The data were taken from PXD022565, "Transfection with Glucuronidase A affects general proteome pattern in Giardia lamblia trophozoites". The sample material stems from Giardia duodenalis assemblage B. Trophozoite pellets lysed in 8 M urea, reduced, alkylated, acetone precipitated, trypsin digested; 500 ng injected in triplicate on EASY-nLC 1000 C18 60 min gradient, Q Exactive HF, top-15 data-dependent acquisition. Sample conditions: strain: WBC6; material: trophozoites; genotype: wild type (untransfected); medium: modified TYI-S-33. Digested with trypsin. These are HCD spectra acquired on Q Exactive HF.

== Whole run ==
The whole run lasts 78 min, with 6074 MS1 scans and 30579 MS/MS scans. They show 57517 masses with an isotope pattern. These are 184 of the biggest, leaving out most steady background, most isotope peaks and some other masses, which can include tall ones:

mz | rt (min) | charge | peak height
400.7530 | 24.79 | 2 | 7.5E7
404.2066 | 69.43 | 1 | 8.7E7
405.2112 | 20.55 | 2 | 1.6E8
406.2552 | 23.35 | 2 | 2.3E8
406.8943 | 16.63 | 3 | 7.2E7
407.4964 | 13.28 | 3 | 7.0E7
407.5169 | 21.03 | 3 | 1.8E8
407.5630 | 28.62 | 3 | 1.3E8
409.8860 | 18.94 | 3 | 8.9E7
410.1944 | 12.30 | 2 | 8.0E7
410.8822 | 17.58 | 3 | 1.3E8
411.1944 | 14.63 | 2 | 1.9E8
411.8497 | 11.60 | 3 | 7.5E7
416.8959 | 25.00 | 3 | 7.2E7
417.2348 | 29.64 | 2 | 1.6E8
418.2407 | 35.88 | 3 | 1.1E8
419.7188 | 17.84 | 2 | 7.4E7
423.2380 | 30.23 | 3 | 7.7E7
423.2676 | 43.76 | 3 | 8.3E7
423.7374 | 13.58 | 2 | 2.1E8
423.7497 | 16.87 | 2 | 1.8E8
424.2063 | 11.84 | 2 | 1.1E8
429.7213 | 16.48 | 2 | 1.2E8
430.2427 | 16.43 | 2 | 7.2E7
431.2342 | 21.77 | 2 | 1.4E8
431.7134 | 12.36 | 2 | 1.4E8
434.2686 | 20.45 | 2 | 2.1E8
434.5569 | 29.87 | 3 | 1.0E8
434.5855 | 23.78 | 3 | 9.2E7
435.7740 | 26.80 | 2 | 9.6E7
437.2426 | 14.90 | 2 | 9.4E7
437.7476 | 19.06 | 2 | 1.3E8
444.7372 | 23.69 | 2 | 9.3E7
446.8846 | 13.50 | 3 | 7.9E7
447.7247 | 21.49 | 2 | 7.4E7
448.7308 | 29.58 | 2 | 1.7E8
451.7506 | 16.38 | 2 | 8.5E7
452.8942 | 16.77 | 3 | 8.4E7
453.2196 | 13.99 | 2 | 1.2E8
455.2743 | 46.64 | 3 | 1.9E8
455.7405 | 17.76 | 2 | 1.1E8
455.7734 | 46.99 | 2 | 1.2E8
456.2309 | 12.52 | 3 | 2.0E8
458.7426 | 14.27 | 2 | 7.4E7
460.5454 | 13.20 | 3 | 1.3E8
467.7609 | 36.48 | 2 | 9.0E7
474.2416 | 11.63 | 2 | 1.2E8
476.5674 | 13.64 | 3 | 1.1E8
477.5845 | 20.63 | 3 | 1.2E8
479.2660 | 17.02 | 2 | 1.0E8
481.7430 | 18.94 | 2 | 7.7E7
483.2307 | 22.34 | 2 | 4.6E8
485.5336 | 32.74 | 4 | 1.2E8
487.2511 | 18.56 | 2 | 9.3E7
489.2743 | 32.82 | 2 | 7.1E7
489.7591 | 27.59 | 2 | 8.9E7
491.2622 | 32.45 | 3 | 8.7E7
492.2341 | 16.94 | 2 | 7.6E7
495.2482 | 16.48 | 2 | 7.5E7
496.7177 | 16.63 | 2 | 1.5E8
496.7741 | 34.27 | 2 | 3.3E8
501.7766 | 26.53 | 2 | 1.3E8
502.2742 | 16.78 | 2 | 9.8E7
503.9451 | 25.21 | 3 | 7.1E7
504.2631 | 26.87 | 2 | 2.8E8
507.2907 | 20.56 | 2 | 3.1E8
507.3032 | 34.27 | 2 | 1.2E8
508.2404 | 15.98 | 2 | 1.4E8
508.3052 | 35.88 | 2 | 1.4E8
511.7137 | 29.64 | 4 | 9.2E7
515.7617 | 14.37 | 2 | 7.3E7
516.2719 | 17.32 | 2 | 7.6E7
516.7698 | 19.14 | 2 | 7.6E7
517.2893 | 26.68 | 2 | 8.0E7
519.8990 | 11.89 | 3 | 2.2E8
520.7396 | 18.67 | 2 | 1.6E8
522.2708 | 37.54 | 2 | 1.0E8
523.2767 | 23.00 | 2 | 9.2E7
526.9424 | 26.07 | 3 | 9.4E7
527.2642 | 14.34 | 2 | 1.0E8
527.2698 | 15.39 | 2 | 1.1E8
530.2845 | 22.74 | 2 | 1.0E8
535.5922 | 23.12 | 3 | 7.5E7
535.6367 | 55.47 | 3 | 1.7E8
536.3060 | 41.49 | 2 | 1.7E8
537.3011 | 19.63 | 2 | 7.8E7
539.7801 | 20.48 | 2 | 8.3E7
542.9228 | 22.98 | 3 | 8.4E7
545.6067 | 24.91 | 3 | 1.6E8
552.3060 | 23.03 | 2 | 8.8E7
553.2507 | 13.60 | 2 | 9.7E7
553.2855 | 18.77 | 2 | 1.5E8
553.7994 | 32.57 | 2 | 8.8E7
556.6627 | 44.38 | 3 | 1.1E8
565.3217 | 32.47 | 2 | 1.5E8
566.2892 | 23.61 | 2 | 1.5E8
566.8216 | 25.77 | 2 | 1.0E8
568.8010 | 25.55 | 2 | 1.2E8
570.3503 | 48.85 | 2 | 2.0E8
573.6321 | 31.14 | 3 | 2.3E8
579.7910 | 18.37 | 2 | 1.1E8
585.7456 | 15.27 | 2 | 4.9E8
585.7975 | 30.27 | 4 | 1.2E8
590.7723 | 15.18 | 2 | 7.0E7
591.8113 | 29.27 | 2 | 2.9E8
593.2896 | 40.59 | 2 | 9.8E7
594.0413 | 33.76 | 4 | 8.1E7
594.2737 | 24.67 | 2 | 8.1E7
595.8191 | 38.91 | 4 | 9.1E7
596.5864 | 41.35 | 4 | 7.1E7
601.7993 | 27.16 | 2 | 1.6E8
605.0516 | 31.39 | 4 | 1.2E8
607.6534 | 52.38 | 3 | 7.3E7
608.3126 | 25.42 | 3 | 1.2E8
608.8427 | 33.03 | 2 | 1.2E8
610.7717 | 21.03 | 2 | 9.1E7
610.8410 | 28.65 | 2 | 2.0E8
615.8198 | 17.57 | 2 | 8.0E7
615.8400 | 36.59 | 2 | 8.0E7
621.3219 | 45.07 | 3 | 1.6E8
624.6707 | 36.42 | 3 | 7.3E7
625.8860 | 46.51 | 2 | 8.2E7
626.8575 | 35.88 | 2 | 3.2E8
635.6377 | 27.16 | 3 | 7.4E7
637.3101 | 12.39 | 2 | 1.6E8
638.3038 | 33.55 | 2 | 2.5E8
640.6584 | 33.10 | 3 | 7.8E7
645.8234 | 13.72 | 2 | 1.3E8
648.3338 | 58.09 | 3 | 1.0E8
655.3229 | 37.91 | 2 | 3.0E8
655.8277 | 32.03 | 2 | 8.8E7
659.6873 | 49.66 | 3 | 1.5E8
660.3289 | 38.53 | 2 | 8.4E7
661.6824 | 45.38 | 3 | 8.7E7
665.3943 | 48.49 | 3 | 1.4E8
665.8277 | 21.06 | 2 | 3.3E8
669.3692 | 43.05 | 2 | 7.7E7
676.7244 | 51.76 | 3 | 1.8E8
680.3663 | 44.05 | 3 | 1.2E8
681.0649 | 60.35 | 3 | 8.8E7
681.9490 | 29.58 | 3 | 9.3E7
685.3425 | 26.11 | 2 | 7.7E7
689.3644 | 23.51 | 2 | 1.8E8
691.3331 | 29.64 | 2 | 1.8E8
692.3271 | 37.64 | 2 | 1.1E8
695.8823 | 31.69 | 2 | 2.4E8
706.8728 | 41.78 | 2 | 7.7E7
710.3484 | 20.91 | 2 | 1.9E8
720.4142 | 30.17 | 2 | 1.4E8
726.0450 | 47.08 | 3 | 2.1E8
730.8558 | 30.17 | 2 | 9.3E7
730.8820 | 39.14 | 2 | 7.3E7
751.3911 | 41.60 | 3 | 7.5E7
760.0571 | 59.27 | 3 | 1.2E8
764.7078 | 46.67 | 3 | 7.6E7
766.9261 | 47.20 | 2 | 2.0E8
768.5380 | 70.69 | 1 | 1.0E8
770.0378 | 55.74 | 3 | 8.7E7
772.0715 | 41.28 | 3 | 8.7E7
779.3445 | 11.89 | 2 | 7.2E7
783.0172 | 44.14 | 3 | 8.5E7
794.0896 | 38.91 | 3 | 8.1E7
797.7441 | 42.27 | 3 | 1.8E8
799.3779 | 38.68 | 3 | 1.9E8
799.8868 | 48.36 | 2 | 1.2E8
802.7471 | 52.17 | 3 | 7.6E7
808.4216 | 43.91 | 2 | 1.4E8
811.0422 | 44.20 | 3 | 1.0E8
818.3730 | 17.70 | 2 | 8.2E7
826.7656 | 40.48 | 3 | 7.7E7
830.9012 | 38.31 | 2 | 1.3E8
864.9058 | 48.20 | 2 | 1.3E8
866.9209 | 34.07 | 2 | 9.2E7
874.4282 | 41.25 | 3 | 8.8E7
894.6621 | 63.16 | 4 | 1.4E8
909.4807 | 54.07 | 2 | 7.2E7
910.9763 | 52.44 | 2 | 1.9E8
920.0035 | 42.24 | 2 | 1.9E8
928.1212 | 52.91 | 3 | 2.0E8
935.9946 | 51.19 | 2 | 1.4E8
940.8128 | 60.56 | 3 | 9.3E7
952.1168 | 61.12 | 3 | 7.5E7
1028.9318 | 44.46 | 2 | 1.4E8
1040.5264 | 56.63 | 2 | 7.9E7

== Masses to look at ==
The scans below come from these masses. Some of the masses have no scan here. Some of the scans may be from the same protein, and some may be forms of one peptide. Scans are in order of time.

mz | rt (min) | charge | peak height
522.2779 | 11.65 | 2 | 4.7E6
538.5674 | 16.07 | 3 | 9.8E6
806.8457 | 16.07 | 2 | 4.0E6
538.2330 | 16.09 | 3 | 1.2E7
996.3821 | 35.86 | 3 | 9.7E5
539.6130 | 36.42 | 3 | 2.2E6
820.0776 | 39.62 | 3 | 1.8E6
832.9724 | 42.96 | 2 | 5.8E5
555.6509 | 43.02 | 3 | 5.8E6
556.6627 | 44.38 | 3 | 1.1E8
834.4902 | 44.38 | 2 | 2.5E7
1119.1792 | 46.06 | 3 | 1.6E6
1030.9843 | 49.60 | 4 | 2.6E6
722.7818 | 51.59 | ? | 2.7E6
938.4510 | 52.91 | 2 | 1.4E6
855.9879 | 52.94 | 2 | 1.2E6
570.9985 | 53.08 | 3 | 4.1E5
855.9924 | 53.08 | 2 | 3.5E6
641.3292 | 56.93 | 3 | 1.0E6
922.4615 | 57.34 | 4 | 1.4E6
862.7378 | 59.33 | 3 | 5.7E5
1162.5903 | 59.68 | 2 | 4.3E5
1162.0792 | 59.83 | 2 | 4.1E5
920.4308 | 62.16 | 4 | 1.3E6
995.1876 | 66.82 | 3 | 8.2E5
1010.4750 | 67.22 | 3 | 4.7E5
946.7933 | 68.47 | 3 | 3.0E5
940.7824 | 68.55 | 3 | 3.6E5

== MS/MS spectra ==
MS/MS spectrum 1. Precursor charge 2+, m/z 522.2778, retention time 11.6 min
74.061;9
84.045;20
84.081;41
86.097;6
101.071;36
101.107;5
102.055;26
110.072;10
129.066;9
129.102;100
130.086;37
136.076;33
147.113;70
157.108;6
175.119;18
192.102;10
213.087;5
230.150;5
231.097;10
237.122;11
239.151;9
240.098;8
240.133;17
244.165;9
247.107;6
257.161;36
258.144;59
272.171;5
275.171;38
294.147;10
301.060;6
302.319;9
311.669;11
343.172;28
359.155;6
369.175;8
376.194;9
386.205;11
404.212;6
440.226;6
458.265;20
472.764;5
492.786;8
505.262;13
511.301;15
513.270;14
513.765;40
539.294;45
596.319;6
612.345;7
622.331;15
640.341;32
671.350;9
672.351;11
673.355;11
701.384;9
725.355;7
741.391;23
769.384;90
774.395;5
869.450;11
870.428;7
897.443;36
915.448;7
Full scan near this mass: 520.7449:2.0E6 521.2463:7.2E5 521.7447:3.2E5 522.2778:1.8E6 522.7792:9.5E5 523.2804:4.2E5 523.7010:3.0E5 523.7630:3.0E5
Likeliest peptide: RGEPVTEQK
Est. probability: 99%
Ion assignments:
74.061 → Imm-T
84.045 → Imm-E-H2O
84.081 → Imm-K-NH3
101.071 → Imm-Q
101.107 → Imm-K
102.055 → Imm-E
129.102 → y1-H2O
130.086 → y1-NH3
147.113 → y1
213.087 → int(TE-H2O)
231.097 → int(TE)
257.161 → y2-H2O
258.144 → y2-NH3
275.171 → y2
311.669 → b6-H2O²⁺
343.172 → b3
359.155 → int(TEQ)
376.194 → b7-H2O²⁺
386.205 → y3-H2O
404.212 → y3
440.226 → b4
505.262 → y4
511.301 → a5
513.270 → precursor-H2O²⁺
513.765 → precursor-NH3²⁺
539.294 → b5
612.345 → a6
622.331 → b6-H2O
640.341 → b6
701.384 → y6
741.391 → a7
769.384 → b7
869.450 → a8
870.428 → y8-NH3
897.443 → b8

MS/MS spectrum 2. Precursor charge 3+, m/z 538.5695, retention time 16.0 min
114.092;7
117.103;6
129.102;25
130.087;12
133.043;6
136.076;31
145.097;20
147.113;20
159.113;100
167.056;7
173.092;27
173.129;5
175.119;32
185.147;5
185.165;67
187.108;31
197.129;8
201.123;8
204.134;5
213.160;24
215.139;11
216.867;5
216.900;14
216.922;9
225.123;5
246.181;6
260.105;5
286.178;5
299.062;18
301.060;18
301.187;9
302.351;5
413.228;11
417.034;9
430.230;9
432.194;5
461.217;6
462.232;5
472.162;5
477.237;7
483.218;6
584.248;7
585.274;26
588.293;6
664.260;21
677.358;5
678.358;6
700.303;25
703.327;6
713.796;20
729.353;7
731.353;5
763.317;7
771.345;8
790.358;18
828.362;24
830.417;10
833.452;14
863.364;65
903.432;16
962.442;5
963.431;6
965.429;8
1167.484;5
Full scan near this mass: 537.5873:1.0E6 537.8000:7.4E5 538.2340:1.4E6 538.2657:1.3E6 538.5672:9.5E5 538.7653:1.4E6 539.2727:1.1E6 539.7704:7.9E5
Likeliest peptide: SVVC(+57.02)SDHGTC(+57.02)TAYR as its M+1 isotope
Est. probability: 99%
Ion assignments:
133.043 → Imm-C(cam)
136.076 → Imm-Y
159.113 → a2
175.119 → y1
187.108 → b2
286.178 → b3
483.218 → y8²⁺
584.248 → y10²⁺
664.260 → y11²⁺
713.796 → y12²⁺
771.345 → y6
828.362 → y7
965.429 → y8
1167.484 → y10

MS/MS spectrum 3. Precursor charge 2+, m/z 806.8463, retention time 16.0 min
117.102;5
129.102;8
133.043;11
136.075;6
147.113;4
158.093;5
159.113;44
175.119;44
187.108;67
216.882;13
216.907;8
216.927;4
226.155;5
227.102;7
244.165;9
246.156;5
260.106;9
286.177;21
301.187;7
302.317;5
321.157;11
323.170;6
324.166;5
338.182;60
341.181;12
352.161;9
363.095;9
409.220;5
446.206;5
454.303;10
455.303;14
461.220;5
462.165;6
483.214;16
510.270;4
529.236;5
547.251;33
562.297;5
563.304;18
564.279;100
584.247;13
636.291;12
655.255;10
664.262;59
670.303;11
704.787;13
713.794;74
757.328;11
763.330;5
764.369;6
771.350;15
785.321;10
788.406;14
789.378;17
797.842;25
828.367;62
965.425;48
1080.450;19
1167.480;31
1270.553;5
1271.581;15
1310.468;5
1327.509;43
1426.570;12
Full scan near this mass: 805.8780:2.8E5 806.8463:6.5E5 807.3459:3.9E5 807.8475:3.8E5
Likeliest peptide: SVVC(+57.02)SDHGTC(+57.02)TAYR
Est. probability: 99%
Ion assignments:
133.043 → Imm-C(cam)
136.075 → Imm-Y
158.093 → y1-NH3
159.113 → a2
175.119 → y1
187.108 → b2
260.106 → int(VC(+57.02))
286.177 → b3
321.157 → y2-NH3
338.182 → y2
363.095 → int(C(+57.02)SD)
409.220 → y3
446.206 → b4
462.165 → int(VC(+57.02)SD)
483.214 → y8²⁺
510.270 → y4
584.247 → y10²⁺
655.255 → y11-H2O²⁺
664.262 → y11²⁺
670.303 → y5
704.787 → y12-H2O²⁺
713.794 → y12²⁺
757.328 → a7
763.330 → y13²⁺
771.350 → y6
785.321 → b7
797.842 → precursor-H2O²⁺
828.367 → y7
965.425 → y8
1080.450 → y9
1167.480 → y10
1327.509 → y11
1426.570 → y12

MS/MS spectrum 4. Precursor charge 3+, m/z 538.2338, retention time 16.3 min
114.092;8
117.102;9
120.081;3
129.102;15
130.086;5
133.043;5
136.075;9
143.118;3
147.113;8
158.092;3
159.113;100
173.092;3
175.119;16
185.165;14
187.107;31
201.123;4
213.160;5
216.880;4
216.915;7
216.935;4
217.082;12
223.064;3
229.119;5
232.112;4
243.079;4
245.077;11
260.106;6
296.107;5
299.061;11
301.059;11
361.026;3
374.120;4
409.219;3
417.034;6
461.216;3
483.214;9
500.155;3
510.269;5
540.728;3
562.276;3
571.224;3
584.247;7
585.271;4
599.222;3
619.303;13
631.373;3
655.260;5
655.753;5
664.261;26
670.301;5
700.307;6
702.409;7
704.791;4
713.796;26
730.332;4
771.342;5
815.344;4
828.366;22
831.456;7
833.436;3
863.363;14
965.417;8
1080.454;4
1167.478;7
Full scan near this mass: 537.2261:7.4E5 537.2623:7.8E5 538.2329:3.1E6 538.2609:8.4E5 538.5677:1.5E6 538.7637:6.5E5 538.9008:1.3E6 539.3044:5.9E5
The same neutral mass as scan 3, at another charge and at about the same time. The peaks in common include scan 3's y7, y8, y8²⁺, y9, y10, y10²⁺, y11²⁺ and y12²⁺.
Likeliest peptide: SVVC(+57.02)SDHGTC(+57.02)TAYR
Est. probability: 99%
Ion assignments:
133.043 → Imm-C(cam)
136.075 → Imm-Y
158.092 → y1-NH3
159.113 → a2
173.092 → int(TA)
175.119 → y1
187.107 → b2
232.112 → int(VC(+57.02)-CO)
260.106 → int(VC(+57.02))
409.219 → y3
483.214 → y8²⁺
500.155 → int(C(+57.02)SDH)
510.269 → y4
540.728 → y9²⁺
584.247 → y10²⁺
655.260 → y11-H2O²⁺
655.753 → y11-NH3²⁺
664.261 → y11²⁺
670.301 → y5
704.791 → y12-H2O²⁺
713.796 → y12²⁺
771.342 → y6
828.366 → y7
965.417 → y8
1080.454 → y9
1167.478 → y10

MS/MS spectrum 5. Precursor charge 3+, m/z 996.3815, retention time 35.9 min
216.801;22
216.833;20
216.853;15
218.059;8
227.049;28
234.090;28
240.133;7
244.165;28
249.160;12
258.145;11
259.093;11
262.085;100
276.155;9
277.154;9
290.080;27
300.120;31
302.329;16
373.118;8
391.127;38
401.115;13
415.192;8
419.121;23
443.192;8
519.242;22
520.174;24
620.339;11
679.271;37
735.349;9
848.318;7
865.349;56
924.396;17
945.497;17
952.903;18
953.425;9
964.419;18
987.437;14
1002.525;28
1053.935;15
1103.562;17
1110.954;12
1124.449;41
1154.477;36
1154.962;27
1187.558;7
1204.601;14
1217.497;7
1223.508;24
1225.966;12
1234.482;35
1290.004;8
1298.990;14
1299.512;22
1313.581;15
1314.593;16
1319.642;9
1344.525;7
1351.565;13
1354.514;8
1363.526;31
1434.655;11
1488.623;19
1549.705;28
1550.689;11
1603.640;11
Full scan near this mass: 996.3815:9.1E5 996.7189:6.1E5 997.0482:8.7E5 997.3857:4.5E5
Likeliest peptide: TC(+57.02)EEC(+57.02)SNDSGPFDHQVC(+57.02)VWC(+57.02)NEEK
Est. probability: 99%
Ion assignments:
234.090 → a2
258.145 → y2-H2O
259.093 → int(EE)
262.085 → b2
276.155 → y2
290.080 → int(C(+57.02)E)
373.118 → b3-H2O
391.127 → b3
401.115 → int(C(+57.02)EE-H2O)
419.121 → int(C(+57.02)EE)
519.242 → y4
520.174 → b4
679.271 → y5
848.318 → y6-NH3
865.349 → y6
924.396 → y14²⁺
952.903 → y15²⁺
964.419 → y7
1053.935 → y17²⁺
1110.954 → y18²⁺
1124.449 → y8
1154.477 → y19²⁺
1223.508 → y9
1234.482 → y20²⁺
1290.004 → y21-H2O²⁺
1351.565 → y10
1354.514 → y22-H2O²⁺
1363.526 → y22²⁺
1488.623 → y11

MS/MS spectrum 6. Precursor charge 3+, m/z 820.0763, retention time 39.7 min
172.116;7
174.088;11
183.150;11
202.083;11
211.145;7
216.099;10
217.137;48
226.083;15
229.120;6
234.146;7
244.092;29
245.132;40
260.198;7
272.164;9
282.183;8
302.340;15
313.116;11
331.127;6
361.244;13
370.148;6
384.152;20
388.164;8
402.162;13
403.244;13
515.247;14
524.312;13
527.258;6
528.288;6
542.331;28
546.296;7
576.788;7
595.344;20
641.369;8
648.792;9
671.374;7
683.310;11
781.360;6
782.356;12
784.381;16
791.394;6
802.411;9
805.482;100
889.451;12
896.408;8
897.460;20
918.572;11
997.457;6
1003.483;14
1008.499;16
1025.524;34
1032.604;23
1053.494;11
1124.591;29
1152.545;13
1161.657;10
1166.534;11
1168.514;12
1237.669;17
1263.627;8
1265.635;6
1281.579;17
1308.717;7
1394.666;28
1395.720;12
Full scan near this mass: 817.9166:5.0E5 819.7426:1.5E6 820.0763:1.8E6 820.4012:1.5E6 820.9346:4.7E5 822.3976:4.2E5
Likeliest peptide: NSWSAHVNTGNQENLPIAYTIK as its M+1 isotope
Est. probability: 99%
Ion assignments:
174.088 → a2
202.083 → b2
260.198 → y2
282.183 → int(PIA)
361.244 → y3
370.148 → b3-H2O
388.164 → b3
403.244 → y7²⁺
524.312 → y4
546.296 → int(PIAYT)
595.344 → y5
648.792 → b12²⁺
782.356 → b7
805.482 → y7
896.408 → b8
918.572 → y8
997.457 → b9
1032.604 → y9
1161.657 → y10
1168.514 → b11

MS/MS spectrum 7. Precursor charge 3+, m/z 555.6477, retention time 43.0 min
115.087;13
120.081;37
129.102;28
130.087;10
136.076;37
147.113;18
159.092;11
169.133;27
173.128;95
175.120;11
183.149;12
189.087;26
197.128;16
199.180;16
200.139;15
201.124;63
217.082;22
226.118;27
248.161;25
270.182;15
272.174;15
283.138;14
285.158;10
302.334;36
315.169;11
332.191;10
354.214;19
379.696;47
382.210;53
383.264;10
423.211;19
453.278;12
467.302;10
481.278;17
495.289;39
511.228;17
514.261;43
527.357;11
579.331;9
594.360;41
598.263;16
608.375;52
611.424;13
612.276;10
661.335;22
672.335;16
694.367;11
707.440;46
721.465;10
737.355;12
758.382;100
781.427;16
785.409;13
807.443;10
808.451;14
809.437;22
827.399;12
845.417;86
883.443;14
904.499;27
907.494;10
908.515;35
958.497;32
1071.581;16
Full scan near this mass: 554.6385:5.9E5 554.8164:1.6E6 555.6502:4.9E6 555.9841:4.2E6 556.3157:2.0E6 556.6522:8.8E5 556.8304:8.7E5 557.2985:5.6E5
Likeliest peptide: VPQGVILLSPFHETK
Est. probability: 90%
Ion assignments:
120.081 → Imm-F
129.102 → y1-H2O
130.087 → y1-NH3
147.113 → y1
169.133 → a2
173.128 → int(LS-CO)
197.128 → b2
201.124 → int(LS)
226.118 → int(PQ)
248.161 → y2
270.182 → int(GVI)
283.138 → int(PQG)
354.214 → a4
379.696 → y6²⁺
382.210 → b4
383.264 → int(GVIL)
423.211 → y7²⁺
453.278 → a5
481.278 → b5
495.289 → int(PQGVI)
511.228 → int(PFHE)
514.261 → y4
594.360 → b6
608.375 → int(PQGVIL)
612.276 → int(PFHET)
661.335 → y5
707.440 → b7
758.382 → y6
827.399 → y7-H2O
845.417 → y7
958.497 → y8
1071.581 → y9

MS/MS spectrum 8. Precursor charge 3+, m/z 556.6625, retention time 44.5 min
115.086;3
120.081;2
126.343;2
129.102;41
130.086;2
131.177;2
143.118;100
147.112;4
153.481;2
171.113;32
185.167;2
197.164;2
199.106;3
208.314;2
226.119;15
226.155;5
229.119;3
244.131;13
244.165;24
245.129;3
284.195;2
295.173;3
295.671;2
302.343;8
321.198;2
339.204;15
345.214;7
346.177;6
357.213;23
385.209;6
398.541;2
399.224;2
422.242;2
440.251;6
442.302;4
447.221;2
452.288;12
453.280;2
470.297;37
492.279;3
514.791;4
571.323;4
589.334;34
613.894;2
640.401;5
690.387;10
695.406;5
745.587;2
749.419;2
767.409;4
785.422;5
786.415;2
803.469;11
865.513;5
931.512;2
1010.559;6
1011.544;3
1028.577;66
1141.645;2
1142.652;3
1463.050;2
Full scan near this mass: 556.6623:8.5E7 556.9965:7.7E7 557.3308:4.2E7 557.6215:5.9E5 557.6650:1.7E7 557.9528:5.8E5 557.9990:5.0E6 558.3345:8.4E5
Likeliest peptide: AVLDKIPQLTPFTPK
Est. probability: 99%
Ion assignments:
120.081 → Imm-F
129.102 → y1-H2O
130.086 → y1-NH3
143.118 → a2
147.112 → y1
171.113 → b2
199.106 → int(TP)
226.119 → int(PQ)
226.155 → y2-H2O
229.119 → int(LD)
244.165 → y2
245.129 → int(PF)
284.195 → b3
295.173 → y5²⁺
339.204 → int(IPQ)
345.214 → y3
346.177 → int(TPF)
357.213 → int(LDK)
399.224 → b4
440.251 → int(PQLT)
447.221 → int(TPFT)
452.288 → int(IPQL)
470.297 → int(LDKI)
492.279 → y4
514.791 → y9²⁺
589.334 → y5
640.401 → b6
690.387 → y6
803.469 → y7
865.513 → b8
931.512 → y8
1010.559 → y9-H2O
1011.544 → y9-NH3
1028.577 → y9
1141.645 → y10
1142.652 → y10+i

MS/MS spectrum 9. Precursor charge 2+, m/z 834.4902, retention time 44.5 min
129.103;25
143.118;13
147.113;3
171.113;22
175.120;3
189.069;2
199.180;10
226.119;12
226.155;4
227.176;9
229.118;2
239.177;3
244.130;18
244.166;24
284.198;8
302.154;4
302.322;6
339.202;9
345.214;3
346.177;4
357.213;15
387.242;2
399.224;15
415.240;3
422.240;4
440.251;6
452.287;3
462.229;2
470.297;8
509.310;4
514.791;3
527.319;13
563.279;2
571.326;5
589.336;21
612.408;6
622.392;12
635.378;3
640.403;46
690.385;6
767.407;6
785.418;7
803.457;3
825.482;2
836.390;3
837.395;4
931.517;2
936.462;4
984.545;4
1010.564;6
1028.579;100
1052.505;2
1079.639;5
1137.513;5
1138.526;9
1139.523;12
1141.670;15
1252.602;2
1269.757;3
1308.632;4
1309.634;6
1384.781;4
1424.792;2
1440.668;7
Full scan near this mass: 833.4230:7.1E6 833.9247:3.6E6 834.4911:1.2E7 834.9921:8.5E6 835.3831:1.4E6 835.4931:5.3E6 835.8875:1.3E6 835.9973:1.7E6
Same neutral mass as scan 8, at another charge and at about the same time. The peaks in common include scan 8's y3, y5, y6, y7, y8, y9, y9²⁺ and y10.
Likeliest peptide: AVLDKIPQLTPFTPK
Est. probability: 99%
Ion assignments:
129.103 → y1-H2O
143.118 → a2
147.113 → y1
171.113 → b2
226.119 → int(PQ)
226.155 → y2-H2O
229.118 → int(LD)
244.130 → int(DK)
244.166 → y2
284.198 → b3
339.202 → int(IPQ)
345.214 → y3
346.177 → int(TPF)
357.213 → int(LDK)
399.224 → b4
440.251 → int(PQLT)
452.287 → int(IPQL)
470.297 → int(LDKI)
509.310 → b5-H2O
514.791 → y9²⁺
527.319 → b5
589.336 → y5
612.408 → a6
622.392 → b6-H2O
635.378 → y11²⁺
640.403 → b6
690.385 → y6
803.457 → y7
825.482 → precursor-H2O²⁺
931.517 → y8
1010.564 → y9-H2O
1028.579 → y9
1079.639 → b10
1141.670 → y10
1269.757 → y11
1384.781 → y12
Probable co-eluting peptide: LLMGISDVC(+57.02)LTGTER (2+, m/z 832.92): y1 175.120, b2 227.176, b4 415.240, y4 462.229, y5 563.279, y7 836.390

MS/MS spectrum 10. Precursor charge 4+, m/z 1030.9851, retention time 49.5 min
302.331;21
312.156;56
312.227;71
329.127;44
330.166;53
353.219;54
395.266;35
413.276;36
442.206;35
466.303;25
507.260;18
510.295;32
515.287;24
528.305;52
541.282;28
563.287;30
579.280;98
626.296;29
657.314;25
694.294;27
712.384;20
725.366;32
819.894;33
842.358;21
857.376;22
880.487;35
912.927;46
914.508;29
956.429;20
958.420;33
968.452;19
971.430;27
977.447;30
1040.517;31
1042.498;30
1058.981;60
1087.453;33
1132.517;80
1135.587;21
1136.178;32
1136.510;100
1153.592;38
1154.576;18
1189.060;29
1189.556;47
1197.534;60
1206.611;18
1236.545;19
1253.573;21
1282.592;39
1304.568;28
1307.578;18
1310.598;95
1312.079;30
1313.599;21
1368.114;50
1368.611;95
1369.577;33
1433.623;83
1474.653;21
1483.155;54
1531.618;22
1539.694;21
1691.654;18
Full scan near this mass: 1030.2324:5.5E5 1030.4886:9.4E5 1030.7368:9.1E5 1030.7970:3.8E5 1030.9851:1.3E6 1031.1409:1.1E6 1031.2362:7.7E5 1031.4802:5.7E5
Likeliest peptide: VVLTDPSPAC(+57.02)IVMDGGEIFYEGEPIDRDEHERENTK as its M+3 isotope
Est. probability: 99%
Ion assignments:
312.156 → int(LTD-H2O)
312.227 → b3
329.127 → int(PAC(+57.02))
330.166 → int(LTD)
395.266 → b4-H2O
413.276 → b4
510.295 → b5-H2O
528.305 → b5
541.282 → int(PAC(+57.02)IV)
626.296 → int(PSPAC(+57.02)I)
657.314 → y10²⁺
712.384 → b7
819.894 → y13²⁺
880.487 → b9
912.927 → y15²⁺
968.452 → y16-H2O²⁺
977.447 → y16²⁺
1040.517 → b10
1042.498 → y8
1058.981 → y17²⁺
1132.517 → y18²⁺
1135.587 → b11-H2O
1136.178 → y29³⁺
1136.510 → y29³⁺+i
1153.592 → b11
1189.060 → y19²⁺
1189.556 → y19²⁺+i
1197.534 → y31³⁺
1253.573 → y20²⁺
1310.598 → y22²⁺
1313.599 → y10
1368.114 → y23²⁺
1368.611 → y23²⁺+i
1433.623 → y24²⁺
1474.653 → y25-NH3²⁺
1483.155 → y25²⁺
1539.694 → y26²⁺

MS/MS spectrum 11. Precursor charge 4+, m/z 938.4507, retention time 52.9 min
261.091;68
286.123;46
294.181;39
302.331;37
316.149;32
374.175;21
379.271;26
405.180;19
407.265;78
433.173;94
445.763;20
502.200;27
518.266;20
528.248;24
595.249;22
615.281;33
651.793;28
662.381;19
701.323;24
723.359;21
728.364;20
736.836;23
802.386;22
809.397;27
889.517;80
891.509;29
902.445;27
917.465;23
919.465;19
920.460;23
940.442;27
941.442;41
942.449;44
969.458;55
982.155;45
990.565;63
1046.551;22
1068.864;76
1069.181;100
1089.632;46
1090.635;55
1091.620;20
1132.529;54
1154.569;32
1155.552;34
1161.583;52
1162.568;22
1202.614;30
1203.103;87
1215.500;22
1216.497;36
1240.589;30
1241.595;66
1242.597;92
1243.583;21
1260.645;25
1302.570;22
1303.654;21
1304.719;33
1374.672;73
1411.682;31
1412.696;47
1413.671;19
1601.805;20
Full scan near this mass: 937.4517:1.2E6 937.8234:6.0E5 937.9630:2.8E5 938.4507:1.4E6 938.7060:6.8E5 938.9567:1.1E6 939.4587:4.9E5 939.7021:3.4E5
Likeliest peptide: ATMEIPYPVHC(+57.02)C(+57.02)FGALVAMNINVDETNSQALRK as its M+1 isotope
Est. probability: 90%
Ion assignments:
286.123 → b3-H2O
405.180 → a4
433.173 → b4
528.248 → b5-H2O
902.445 → y16²⁺
982.155 → y26³⁺
1046.551 → y9
1068.864 → y28³⁺
1161.583 → y10
1260.645 → y11
1374.672 → y12
1601.805 → y14

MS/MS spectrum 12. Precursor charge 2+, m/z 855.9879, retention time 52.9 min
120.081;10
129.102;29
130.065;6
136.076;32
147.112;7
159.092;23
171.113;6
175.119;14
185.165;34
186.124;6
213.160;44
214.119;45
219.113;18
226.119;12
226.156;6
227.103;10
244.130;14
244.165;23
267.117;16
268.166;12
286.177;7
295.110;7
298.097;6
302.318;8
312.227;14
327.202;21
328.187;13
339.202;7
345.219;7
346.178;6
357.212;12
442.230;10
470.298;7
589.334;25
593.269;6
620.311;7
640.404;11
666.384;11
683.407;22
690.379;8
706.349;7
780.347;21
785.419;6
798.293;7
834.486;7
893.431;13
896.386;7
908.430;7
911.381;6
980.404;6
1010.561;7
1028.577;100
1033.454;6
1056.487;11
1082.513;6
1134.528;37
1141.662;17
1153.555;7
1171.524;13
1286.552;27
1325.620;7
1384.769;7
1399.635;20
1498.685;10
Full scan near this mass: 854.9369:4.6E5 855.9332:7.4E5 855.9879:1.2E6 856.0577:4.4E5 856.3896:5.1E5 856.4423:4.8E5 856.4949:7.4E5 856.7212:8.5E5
Relative to scan 9, the neutral mass is about 43.00 Da heavier. The peaks in common include that scan's y1, y2, y5, y6, y9, y10 and y12. Moved by the same mass: scan 9's b3 to 327.202, b4 to 442.230, b6 to 683.407.
Likeliest peptide: (+43.01)-AVLDKIPQLTPFTPK
Est. probability: 85%
Other contenders: something else 15%
Ion assignments:
120.081 → Imm-F
129.102 → y1-H2O
147.112 → y1
186.124 → a2
214.119 → b2
226.156 → y2-H2O
244.165 → y2
327.202 → b3
328.187 → y3-NH3
339.202 → int(IPQ)
346.178 → int(TPF)
357.212 → int(LDK)
442.230 → b4
470.298 → int(LDKI)
589.334 → y5
666.384 → b6-NH3
683.407 → b6
690.379 → y6
1010.561 → y9-H2O
1028.577 → y9
1141.662 → y10
1384.769 → y12

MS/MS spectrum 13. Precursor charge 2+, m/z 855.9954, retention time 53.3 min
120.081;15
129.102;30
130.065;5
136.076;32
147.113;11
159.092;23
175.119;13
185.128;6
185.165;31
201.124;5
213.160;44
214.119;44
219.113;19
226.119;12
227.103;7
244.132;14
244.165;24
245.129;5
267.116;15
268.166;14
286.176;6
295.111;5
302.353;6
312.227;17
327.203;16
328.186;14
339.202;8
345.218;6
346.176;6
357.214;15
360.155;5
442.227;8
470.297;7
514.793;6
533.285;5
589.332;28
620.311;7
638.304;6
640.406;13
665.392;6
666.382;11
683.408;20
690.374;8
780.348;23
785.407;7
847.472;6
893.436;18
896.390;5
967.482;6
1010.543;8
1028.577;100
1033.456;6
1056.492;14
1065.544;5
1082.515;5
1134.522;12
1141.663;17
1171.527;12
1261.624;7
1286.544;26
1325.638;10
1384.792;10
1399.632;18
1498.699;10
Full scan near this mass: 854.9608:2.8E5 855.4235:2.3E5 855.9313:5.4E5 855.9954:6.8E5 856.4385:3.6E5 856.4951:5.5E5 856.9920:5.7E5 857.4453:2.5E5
The same precursor as scan 12 and at about the same time. The peaks in common include that scan's b6, y1, y2, y5, y6, y9, y10 and y12.
Likeliest peptide: (+43.01)-AVLDKIPQLTPFTPK
Est. probability: 85%
Other contenders: something else 15%
Ion assignments:
120.081 → Imm-F
129.102 → y1-H2O
147.113 → y1
214.119 → b2
244.165 → y2
327.203 → b3
328.186 → y3-NH3
339.202 → int(IPQ)
345.218 → y3
346.176 → int(TPF)
357.214 → int(LDK)
442.227 → b4
470.297 → int(LDKI)
514.793 → y9²⁺
589.332 → y5
665.392 → b6-H2O
666.382 → b6-NH3
683.408 → b6
690.374 → y6
847.472 → precursor-NH3²⁺
1028.577 → y9
1141.663 → y10
1384.792 → y12

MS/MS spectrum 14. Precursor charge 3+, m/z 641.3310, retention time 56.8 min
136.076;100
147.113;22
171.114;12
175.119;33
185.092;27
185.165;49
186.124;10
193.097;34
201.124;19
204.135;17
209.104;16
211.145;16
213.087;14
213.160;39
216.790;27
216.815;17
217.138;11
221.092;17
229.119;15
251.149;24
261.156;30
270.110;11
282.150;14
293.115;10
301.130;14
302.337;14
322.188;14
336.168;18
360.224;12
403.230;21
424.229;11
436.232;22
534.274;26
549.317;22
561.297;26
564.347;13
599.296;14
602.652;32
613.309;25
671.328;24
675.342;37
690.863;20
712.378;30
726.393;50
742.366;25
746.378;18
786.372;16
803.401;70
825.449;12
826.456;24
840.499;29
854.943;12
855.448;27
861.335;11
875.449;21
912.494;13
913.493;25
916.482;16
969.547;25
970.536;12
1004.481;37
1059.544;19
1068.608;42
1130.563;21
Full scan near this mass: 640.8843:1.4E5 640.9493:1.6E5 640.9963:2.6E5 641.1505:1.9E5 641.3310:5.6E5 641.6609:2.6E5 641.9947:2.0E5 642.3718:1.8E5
Likeliest peptide: DPGSLAHLAGFLAHMAQGK as its M+1 isotope
Est. probability: 99%
Ion assignments:
147.113 → y1
185.092 → a2
186.124 → y2-H2O
204.135 → y2
213.087 → b2
270.110 → b3
322.188 → int(LAH)
336.168 → y6²⁺
403.230 → y4
534.274 → y5
602.652 → y18³⁺
671.328 → y6
690.863 → y13²⁺
726.393 → y14²⁺
742.366 → y7
854.943 → y17²⁺
855.448 → y8
1059.544 → y10
1130.563 → y11

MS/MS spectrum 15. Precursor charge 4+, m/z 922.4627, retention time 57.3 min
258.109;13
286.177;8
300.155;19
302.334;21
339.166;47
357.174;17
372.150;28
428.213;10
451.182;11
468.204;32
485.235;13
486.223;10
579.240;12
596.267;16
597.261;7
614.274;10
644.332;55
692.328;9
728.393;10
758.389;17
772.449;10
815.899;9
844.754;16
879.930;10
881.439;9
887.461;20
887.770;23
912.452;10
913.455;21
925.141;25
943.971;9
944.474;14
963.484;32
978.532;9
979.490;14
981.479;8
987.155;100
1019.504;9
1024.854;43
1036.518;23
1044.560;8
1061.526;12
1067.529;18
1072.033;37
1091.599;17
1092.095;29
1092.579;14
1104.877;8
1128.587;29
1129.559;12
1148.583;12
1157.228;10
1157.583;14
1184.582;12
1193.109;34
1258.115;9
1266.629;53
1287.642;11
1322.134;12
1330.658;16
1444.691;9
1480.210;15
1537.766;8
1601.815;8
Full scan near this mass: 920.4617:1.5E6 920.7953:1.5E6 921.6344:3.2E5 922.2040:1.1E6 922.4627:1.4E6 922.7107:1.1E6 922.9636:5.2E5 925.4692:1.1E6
Likeliest peptide: ELNEQIADLQFELANAKQDIDERDDEIELLR as its M+1 isotope
Est. probability: 99%
Ion assignments:
258.109 → int(EQ)
300.155 → int(IAD)
339.166 → b3-H2O
357.174 → b3
372.150 → int(NEQ)
428.213 → int(QIAD)
468.204 → b4-H2O
485.235 → int(LNEQ)
486.223 → b4
596.267 → b5-H2O
597.261 → b5-NH3
614.274 → b5
644.332 → y10²⁺
758.389 → y12²⁺
772.449 → y6
815.899 → y13²⁺
844.754 → y21³⁺
879.930 → y14²⁺
887.461 → y22³⁺
925.141 → y23³⁺
943.971 → y15²⁺
944.474 → y15²⁺+i
963.484 → y24³⁺
979.490 → y16²⁺
987.155 → y25³⁺
1019.504 → b18-H2O²⁺
1024.854 → y26³⁺
1036.518 → y17²⁺
1067.529 → y27³⁺
1072.033 → y18²⁺
1128.587 → y19²⁺
1148.583 → y29³⁺
1184.582 → y20-NH3²⁺
1193.109 → y20²⁺
1258.115 → y21-NH3²⁺
1266.629 → y21²⁺
1287.642 → y10
1322.134 → y22-NH3²⁺
1330.658 → y22²⁺
1444.691 → y24²⁺
1480.210 → y25²⁺

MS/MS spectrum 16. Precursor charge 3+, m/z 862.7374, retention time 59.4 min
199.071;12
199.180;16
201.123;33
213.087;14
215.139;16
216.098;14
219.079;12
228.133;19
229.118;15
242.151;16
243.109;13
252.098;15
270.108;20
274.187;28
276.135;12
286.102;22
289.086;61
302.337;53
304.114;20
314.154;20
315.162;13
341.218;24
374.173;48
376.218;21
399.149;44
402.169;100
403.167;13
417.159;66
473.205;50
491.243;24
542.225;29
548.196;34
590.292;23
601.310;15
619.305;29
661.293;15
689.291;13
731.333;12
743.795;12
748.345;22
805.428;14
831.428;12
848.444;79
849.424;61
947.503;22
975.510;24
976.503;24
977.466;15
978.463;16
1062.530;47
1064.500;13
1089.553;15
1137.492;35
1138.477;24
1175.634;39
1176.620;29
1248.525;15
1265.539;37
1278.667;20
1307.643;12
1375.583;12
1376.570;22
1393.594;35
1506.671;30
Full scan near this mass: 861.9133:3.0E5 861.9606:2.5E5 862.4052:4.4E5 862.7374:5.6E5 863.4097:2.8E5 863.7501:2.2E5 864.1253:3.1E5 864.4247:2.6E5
Likeliest peptide: no reliable match

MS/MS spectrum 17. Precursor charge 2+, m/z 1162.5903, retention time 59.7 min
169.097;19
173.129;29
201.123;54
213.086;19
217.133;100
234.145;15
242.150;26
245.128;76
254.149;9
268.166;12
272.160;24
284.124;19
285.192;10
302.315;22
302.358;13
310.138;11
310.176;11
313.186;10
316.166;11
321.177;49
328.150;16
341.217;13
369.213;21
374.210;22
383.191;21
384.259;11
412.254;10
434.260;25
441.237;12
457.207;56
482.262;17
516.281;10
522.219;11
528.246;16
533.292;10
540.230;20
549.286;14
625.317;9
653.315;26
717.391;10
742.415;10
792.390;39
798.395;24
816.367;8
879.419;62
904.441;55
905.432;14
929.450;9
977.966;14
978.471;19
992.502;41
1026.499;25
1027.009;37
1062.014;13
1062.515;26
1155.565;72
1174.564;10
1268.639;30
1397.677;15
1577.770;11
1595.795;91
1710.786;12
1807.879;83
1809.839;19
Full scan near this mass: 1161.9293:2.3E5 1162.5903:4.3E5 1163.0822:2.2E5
Likeliest peptide: SLAPFPDPTEIYLSGWDISSK as its M+1 isotope
Est. probability: 90%
Ion assignments:
169.097 → int(AP)
173.129 → a2
201.123 → b2
213.086 → int(PD)
217.133 → int(PF-CO)
234.145 → y2
245.128 → int(PF)
254.149 → b3-H2O
272.160 → b3
310.138 → int(PDP)
316.166 → int(APF)
321.177 → y3
328.150 → int(PTE)
341.217 → a4
369.213 → b4
434.260 → y4
441.237 → int(PTEI)
457.207 → int(PFPD)
516.281 → b5
540.230 → int(PDPTE)
549.286 → y5
653.315 → int(PDPTEI)
792.390 → y7
798.395 → y14²⁺
879.419 → y8
904.441 → y16²⁺
977.966 → y17²⁺
978.471 → y17²⁺+i
992.502 → y9
1026.499 → y18²⁺
1027.009 → y18²⁺+i
1062.014 → y19²⁺
1062.515 → y19²⁺+i
1155.565 → y10
1268.639 → y11
1397.677 → y12
1577.770 → y14-H2O
1595.795 → y14
1807.879 → y16

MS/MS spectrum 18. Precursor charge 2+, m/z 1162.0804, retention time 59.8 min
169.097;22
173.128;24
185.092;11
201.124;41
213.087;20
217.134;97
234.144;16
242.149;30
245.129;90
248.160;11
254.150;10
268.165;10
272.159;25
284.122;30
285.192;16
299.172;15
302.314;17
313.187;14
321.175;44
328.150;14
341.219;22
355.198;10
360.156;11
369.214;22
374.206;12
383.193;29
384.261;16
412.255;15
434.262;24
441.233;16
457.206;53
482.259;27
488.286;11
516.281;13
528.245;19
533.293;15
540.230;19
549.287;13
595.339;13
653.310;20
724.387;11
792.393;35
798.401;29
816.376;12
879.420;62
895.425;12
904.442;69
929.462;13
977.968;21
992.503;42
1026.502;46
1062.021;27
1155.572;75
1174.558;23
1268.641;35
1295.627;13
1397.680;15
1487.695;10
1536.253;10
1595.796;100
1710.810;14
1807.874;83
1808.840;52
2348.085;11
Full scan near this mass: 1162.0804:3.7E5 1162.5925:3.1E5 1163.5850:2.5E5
Likeliest peptide: SLAPFPDPTEIYLSGWDISSK
Est. probability: 99%
Ion assignments:
169.097 → int(AP)
173.128 → a2
185.092 → int(PD-CO)
201.124 → b2
213.087 → int(PD)
217.134 → int(PF-CO)
234.144 → y2
245.129 → int(PF)
254.150 → b3-H2O
272.159 → b3
321.175 → y3
328.150 → int(PTE)
341.219 → a4
360.156 → int(FPD)
369.214 → b4
434.262 → y4
441.233 → int(PTEI)
457.206 → int(PFPD)
488.286 → a5
516.281 → b5
540.230 → int(PDPTE)
549.287 → y5
653.310 → int(PDPTEI)
792.393 → y7
798.401 → y14²⁺
879.420 → y8
895.425 → y16-H2O²⁺
904.442 → y16²⁺
977.968 → y17²⁺
992.503 → y9
1026.502 → y18²⁺
1062.021 → y19²⁺
1155.572 → y10
1268.641 → y11
1397.680 → y12
1595.796 → y14
1710.810 → y15
1807.874 → y16

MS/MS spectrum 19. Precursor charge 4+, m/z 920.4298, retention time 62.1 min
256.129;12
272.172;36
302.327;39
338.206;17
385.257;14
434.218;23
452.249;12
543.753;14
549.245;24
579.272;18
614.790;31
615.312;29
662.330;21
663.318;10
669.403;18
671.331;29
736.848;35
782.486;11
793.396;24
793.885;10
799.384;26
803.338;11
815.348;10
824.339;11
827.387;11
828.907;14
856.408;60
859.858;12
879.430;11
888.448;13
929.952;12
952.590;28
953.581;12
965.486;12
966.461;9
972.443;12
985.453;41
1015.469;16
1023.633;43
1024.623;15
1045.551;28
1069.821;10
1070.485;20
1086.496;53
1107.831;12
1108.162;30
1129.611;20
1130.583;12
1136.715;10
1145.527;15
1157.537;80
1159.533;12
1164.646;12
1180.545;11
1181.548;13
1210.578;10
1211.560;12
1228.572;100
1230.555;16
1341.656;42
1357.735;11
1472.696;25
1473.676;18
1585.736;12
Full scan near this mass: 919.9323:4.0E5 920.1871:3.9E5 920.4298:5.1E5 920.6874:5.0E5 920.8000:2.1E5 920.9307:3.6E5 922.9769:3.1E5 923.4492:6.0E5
Likeliest peptide: ELLNYEC(+57.02)YLRDDYATTALMIAATEGHIDC(+57.02)VR as its M+2 isotope
Est. probability: 98%
Ion assignments:
338.206 → b3-H2O
434.218 → y3
452.249 → b4-H2O
543.753 → y9²⁺
549.245 → y4
579.272 → y10²⁺
614.790 → y11²⁺
615.312 → b5-H2O
662.330 → y5
671.331 → y12²⁺
736.848 → y13²⁺
793.396 → y14²⁺
799.384 → y6
828.907 → y15²⁺
856.408 → y7
879.430 → y16²⁺
929.952 → y17²⁺
965.486 → y18²⁺
972.443 → y25³⁺
985.453 → y8
1015.469 → y26³⁺
1069.821 → y27³⁺
1086.496 → y9
1107.831 → y28³⁺
1108.162 → y28³⁺+i
1145.527 → y29³⁺
1157.537 → y10
1159.533 → b19-H2O²⁺
1180.545 → b9-H2O
1181.548 → b9-H2O+i
1210.578 → y11-H2O
1211.560 → y11-NH3
1228.572 → y11
1341.656 → y12
1472.696 → y13

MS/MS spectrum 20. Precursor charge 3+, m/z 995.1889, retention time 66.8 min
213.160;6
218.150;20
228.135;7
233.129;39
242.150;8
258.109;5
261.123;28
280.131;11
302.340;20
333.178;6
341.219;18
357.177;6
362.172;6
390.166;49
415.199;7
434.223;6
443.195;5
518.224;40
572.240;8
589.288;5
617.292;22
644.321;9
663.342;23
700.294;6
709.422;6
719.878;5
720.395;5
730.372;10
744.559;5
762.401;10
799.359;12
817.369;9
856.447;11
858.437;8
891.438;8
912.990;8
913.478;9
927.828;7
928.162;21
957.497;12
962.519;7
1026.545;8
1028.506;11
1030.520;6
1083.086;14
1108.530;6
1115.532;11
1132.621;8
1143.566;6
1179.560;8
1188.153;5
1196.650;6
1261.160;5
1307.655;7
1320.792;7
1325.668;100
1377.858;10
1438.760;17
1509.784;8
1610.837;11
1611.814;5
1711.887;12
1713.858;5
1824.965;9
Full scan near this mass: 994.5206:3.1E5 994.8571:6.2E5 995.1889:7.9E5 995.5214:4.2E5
Likeliest peptide: EAPYEQVLQVITTALPLSHESLQTDAK as its M+2 isotope
Est. probability: 99%
Ion assignments:
213.160 → int(VL)
218.150 → y2
228.135 → int(QV)
233.129 → int(PY-CO)
242.150 → int(LQ)
258.109 → int(EQ)
261.123 → int(PY)
280.131 → b3-H2O
333.178 → y3
341.219 → int(QVL)
357.177 → int(EQV)
390.166 → int(PYE)
434.223 → y4
443.195 → b4-H2O
518.224 → int(PYEQ)
572.240 → b5-H2O
617.292 → int(PYEQV)
663.342 → y12²⁺
700.294 → b6-H2O
719.878 → y13²⁺
730.372 → int(PYEQVL)
762.401 → y7
799.359 → b7-H2O
817.369 → b7
856.447 → y16²⁺
891.438 → y8
912.990 → y17²⁺
927.828 → y25³⁺
928.162 → y25³⁺+i
962.519 → y18²⁺
1026.545 → y19²⁺
1028.506 → y9
1083.086 → y20²⁺
1115.532 → y10
1132.621 → y21²⁺
1188.153 → y22-NH3²⁺
1196.650 → y22²⁺
1261.160 → y23²⁺
1307.655 → y12-H2O
1325.668 → y12
1438.760 → y13
1509.784 → y14
1610.837 → y15
1711.887 → y16
1824.965 → y17

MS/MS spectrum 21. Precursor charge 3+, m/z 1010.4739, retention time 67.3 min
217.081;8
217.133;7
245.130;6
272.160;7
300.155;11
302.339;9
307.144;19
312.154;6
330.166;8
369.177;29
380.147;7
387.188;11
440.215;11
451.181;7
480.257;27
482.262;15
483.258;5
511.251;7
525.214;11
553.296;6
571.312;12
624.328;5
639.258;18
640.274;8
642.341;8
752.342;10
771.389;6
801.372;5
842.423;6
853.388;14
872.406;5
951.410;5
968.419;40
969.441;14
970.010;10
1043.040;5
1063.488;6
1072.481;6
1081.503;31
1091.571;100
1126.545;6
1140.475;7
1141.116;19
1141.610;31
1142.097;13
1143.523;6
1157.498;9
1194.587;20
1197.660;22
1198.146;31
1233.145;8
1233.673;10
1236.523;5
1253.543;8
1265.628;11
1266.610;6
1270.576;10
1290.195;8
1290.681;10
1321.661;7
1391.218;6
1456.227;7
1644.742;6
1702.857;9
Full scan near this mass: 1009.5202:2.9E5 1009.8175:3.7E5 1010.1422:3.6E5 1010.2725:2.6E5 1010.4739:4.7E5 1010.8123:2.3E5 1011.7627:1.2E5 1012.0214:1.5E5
Likeliest peptide: ISYTYNDNW(+15.99)LITDYAVLDTINSMC(+57.02)K
Est. probability: 50%
Other contenders: something else 50%
Ion assignments:
307.144 → y2
525.214 → y4
639.258 → y5
752.342 → y6
853.388 → y7
968.419 → y8
1063.488 → y9-H2O
1081.503 → y9

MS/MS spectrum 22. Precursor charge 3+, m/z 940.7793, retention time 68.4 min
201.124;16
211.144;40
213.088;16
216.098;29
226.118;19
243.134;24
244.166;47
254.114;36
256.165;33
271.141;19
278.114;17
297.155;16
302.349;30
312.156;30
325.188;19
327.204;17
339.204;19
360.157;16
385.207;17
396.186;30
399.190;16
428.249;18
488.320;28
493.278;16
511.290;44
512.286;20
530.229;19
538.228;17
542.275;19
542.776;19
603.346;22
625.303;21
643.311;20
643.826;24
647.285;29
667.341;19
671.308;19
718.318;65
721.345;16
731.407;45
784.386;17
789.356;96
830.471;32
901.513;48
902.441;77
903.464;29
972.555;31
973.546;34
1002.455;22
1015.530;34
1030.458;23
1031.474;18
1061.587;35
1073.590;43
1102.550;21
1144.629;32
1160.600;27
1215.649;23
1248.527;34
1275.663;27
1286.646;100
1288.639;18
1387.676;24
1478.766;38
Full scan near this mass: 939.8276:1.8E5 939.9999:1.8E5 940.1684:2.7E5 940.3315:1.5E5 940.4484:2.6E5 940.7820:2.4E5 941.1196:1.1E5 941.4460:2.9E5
Likeliest peptide: MSPDVLMDIMDLATPSSLLAANC(+57.02)EPK as its M+1 isotope
Est. probability: 99%
Ion assignments:
244.166 → y2
256.165 → int(LAA)
312.156 → int(PDV)
360.157 → int(LMD)
385.207 → int(PSSL)
399.190 → int(SPDV)
530.229 → b5
542.776 → y10-H2O²⁺
625.303 → b6-H2O
643.311 → b6
643.826 → y12²⁺
647.285 → y5
671.308 → int(PDVLMD)
718.318 → y6
721.345 → y14-NH3²⁺
789.356 → y7
902.441 → y8
1002.455 → b9
1015.530 → y9
1102.550 → y10
1248.527 → b11
1286.646 → y12
1387.676 → y13

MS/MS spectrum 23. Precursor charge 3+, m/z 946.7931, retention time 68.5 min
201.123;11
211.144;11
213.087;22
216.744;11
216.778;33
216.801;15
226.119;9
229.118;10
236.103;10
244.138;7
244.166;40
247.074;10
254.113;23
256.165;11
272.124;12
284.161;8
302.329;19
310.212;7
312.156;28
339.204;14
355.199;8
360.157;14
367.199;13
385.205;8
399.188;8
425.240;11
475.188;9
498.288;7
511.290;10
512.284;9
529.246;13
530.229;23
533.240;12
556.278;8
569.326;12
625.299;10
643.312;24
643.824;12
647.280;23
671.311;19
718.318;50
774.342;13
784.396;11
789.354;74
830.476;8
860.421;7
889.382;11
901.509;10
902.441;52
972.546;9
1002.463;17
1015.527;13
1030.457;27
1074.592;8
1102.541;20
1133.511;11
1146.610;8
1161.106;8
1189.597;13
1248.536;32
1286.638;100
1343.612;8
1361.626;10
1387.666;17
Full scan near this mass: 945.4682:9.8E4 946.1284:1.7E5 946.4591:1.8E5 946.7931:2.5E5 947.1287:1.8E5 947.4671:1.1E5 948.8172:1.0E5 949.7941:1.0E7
Likeliest peptide: MSPDVLMDIM(+15.99)DLATPSSLLAANC(+57.02)EPK as its M+3 isotope
Est. probability: 90%
Ion assignments:
201.123 → int(SL)
213.087 → int(PD)
229.118 → int(DI)
244.166 → y2
247.074 → int(MD)
254.113 → int(PSS-H2O)
256.165 → int(LAA)
272.124 → int(PSS)
312.156 → int(PDV)
355.199 → y3-H2O
360.157 → int(LMD)
385.205 → int(PSSL)
399.188 → int(SPDV)
425.240 → int(PDVL)
530.229 → b5
533.240 → y4
556.278 → int(PDVLM)
569.326 → int(PSSLLA)
625.299 → b6-H2O
643.312 → b6
643.824 → y12²⁺
647.280 → y5
671.311 → int(PDVLMD)
718.318 → y6
774.342 → b7
789.354 → y7
889.382 → b8
902.441 → y8
1002.463 → b9
1015.527 → y9
1102.541 → y10
1189.597 → y11
1286.638 → y12

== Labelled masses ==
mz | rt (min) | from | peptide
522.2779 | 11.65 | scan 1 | RGEPVTEQK
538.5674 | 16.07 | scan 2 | SVVC(+57.02)SDHGTC(+57.02)TAYR as its M+1 isotope
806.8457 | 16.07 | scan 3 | SVVC(+57.02)SDHGTC(+57.02)TAYR
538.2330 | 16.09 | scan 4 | SVVC(+57.02)SDHGTC(+57.02)TAYR
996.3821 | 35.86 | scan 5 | TC(+57.02)EEC(+57.02)SNDSGPFDHQVC(+57.02)VWC(+57.02)NEEK
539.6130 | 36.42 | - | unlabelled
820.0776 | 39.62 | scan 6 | NSWSAHVNTGNQENLPIAYTIK as its M+1 isotope
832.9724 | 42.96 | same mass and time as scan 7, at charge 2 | VPQGVILLSPFHETK
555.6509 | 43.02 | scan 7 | VPQGVILLSPFHETK
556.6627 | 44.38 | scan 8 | AVLDKIPQLTPFTPK
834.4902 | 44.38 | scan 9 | AVLDKIPQLTPFTPK
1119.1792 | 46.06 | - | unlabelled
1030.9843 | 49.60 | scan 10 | VVLTDPSPAC(+57.02)IVMDGGEIFYEGEPIDRDEHERENTK as its M+3 isotope
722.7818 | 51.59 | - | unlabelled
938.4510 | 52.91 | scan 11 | ATMEIPYPVHC(+57.02)C(+57.02)FGALVAMNINVDETNSQALRK as its M+1 isotope
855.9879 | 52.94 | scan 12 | (+43.01)-AVLDKIPQLTPFTPK
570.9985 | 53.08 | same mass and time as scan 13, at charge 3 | (+43.01)-AVLDKIPQLTPFTPK
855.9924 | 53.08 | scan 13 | (+43.01)-AVLDKIPQLTPFTPK
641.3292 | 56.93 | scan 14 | DPGSLAHLAGFLAHMAQGK as its M+1 isotope
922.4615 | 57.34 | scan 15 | ELNEQIADLQFELANAKQDIDERDDEIELLR as its M+1 isotope
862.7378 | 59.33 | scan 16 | unlabelled
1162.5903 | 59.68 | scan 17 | SLAPFPDPTEIYLSGWDISSK as its M+1 isotope
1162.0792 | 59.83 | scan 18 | SLAPFPDPTEIYLSGWDISSK
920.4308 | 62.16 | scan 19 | ELLNYEC(+57.02)YLRDDYATTALMIAATEGHIDC(+57.02)VR as its M+2 isotope
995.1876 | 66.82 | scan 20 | EAPYEQVLQVITTALPLSHESLQTDAK as its M+2 isotope
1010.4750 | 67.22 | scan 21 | ISYTYNDNW(+15.99)LITDYAVLDTINSMC(+57.02)K (only a guess)
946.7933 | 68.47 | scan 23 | MSPDVLMDIM(+15.99)DLATPSSLLAANC(+57.02)EPK as its M+3 isotope
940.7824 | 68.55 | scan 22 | MSPDVLMDIMDLATPSSLLAANC(+57.02)EPK as its M+1 isotope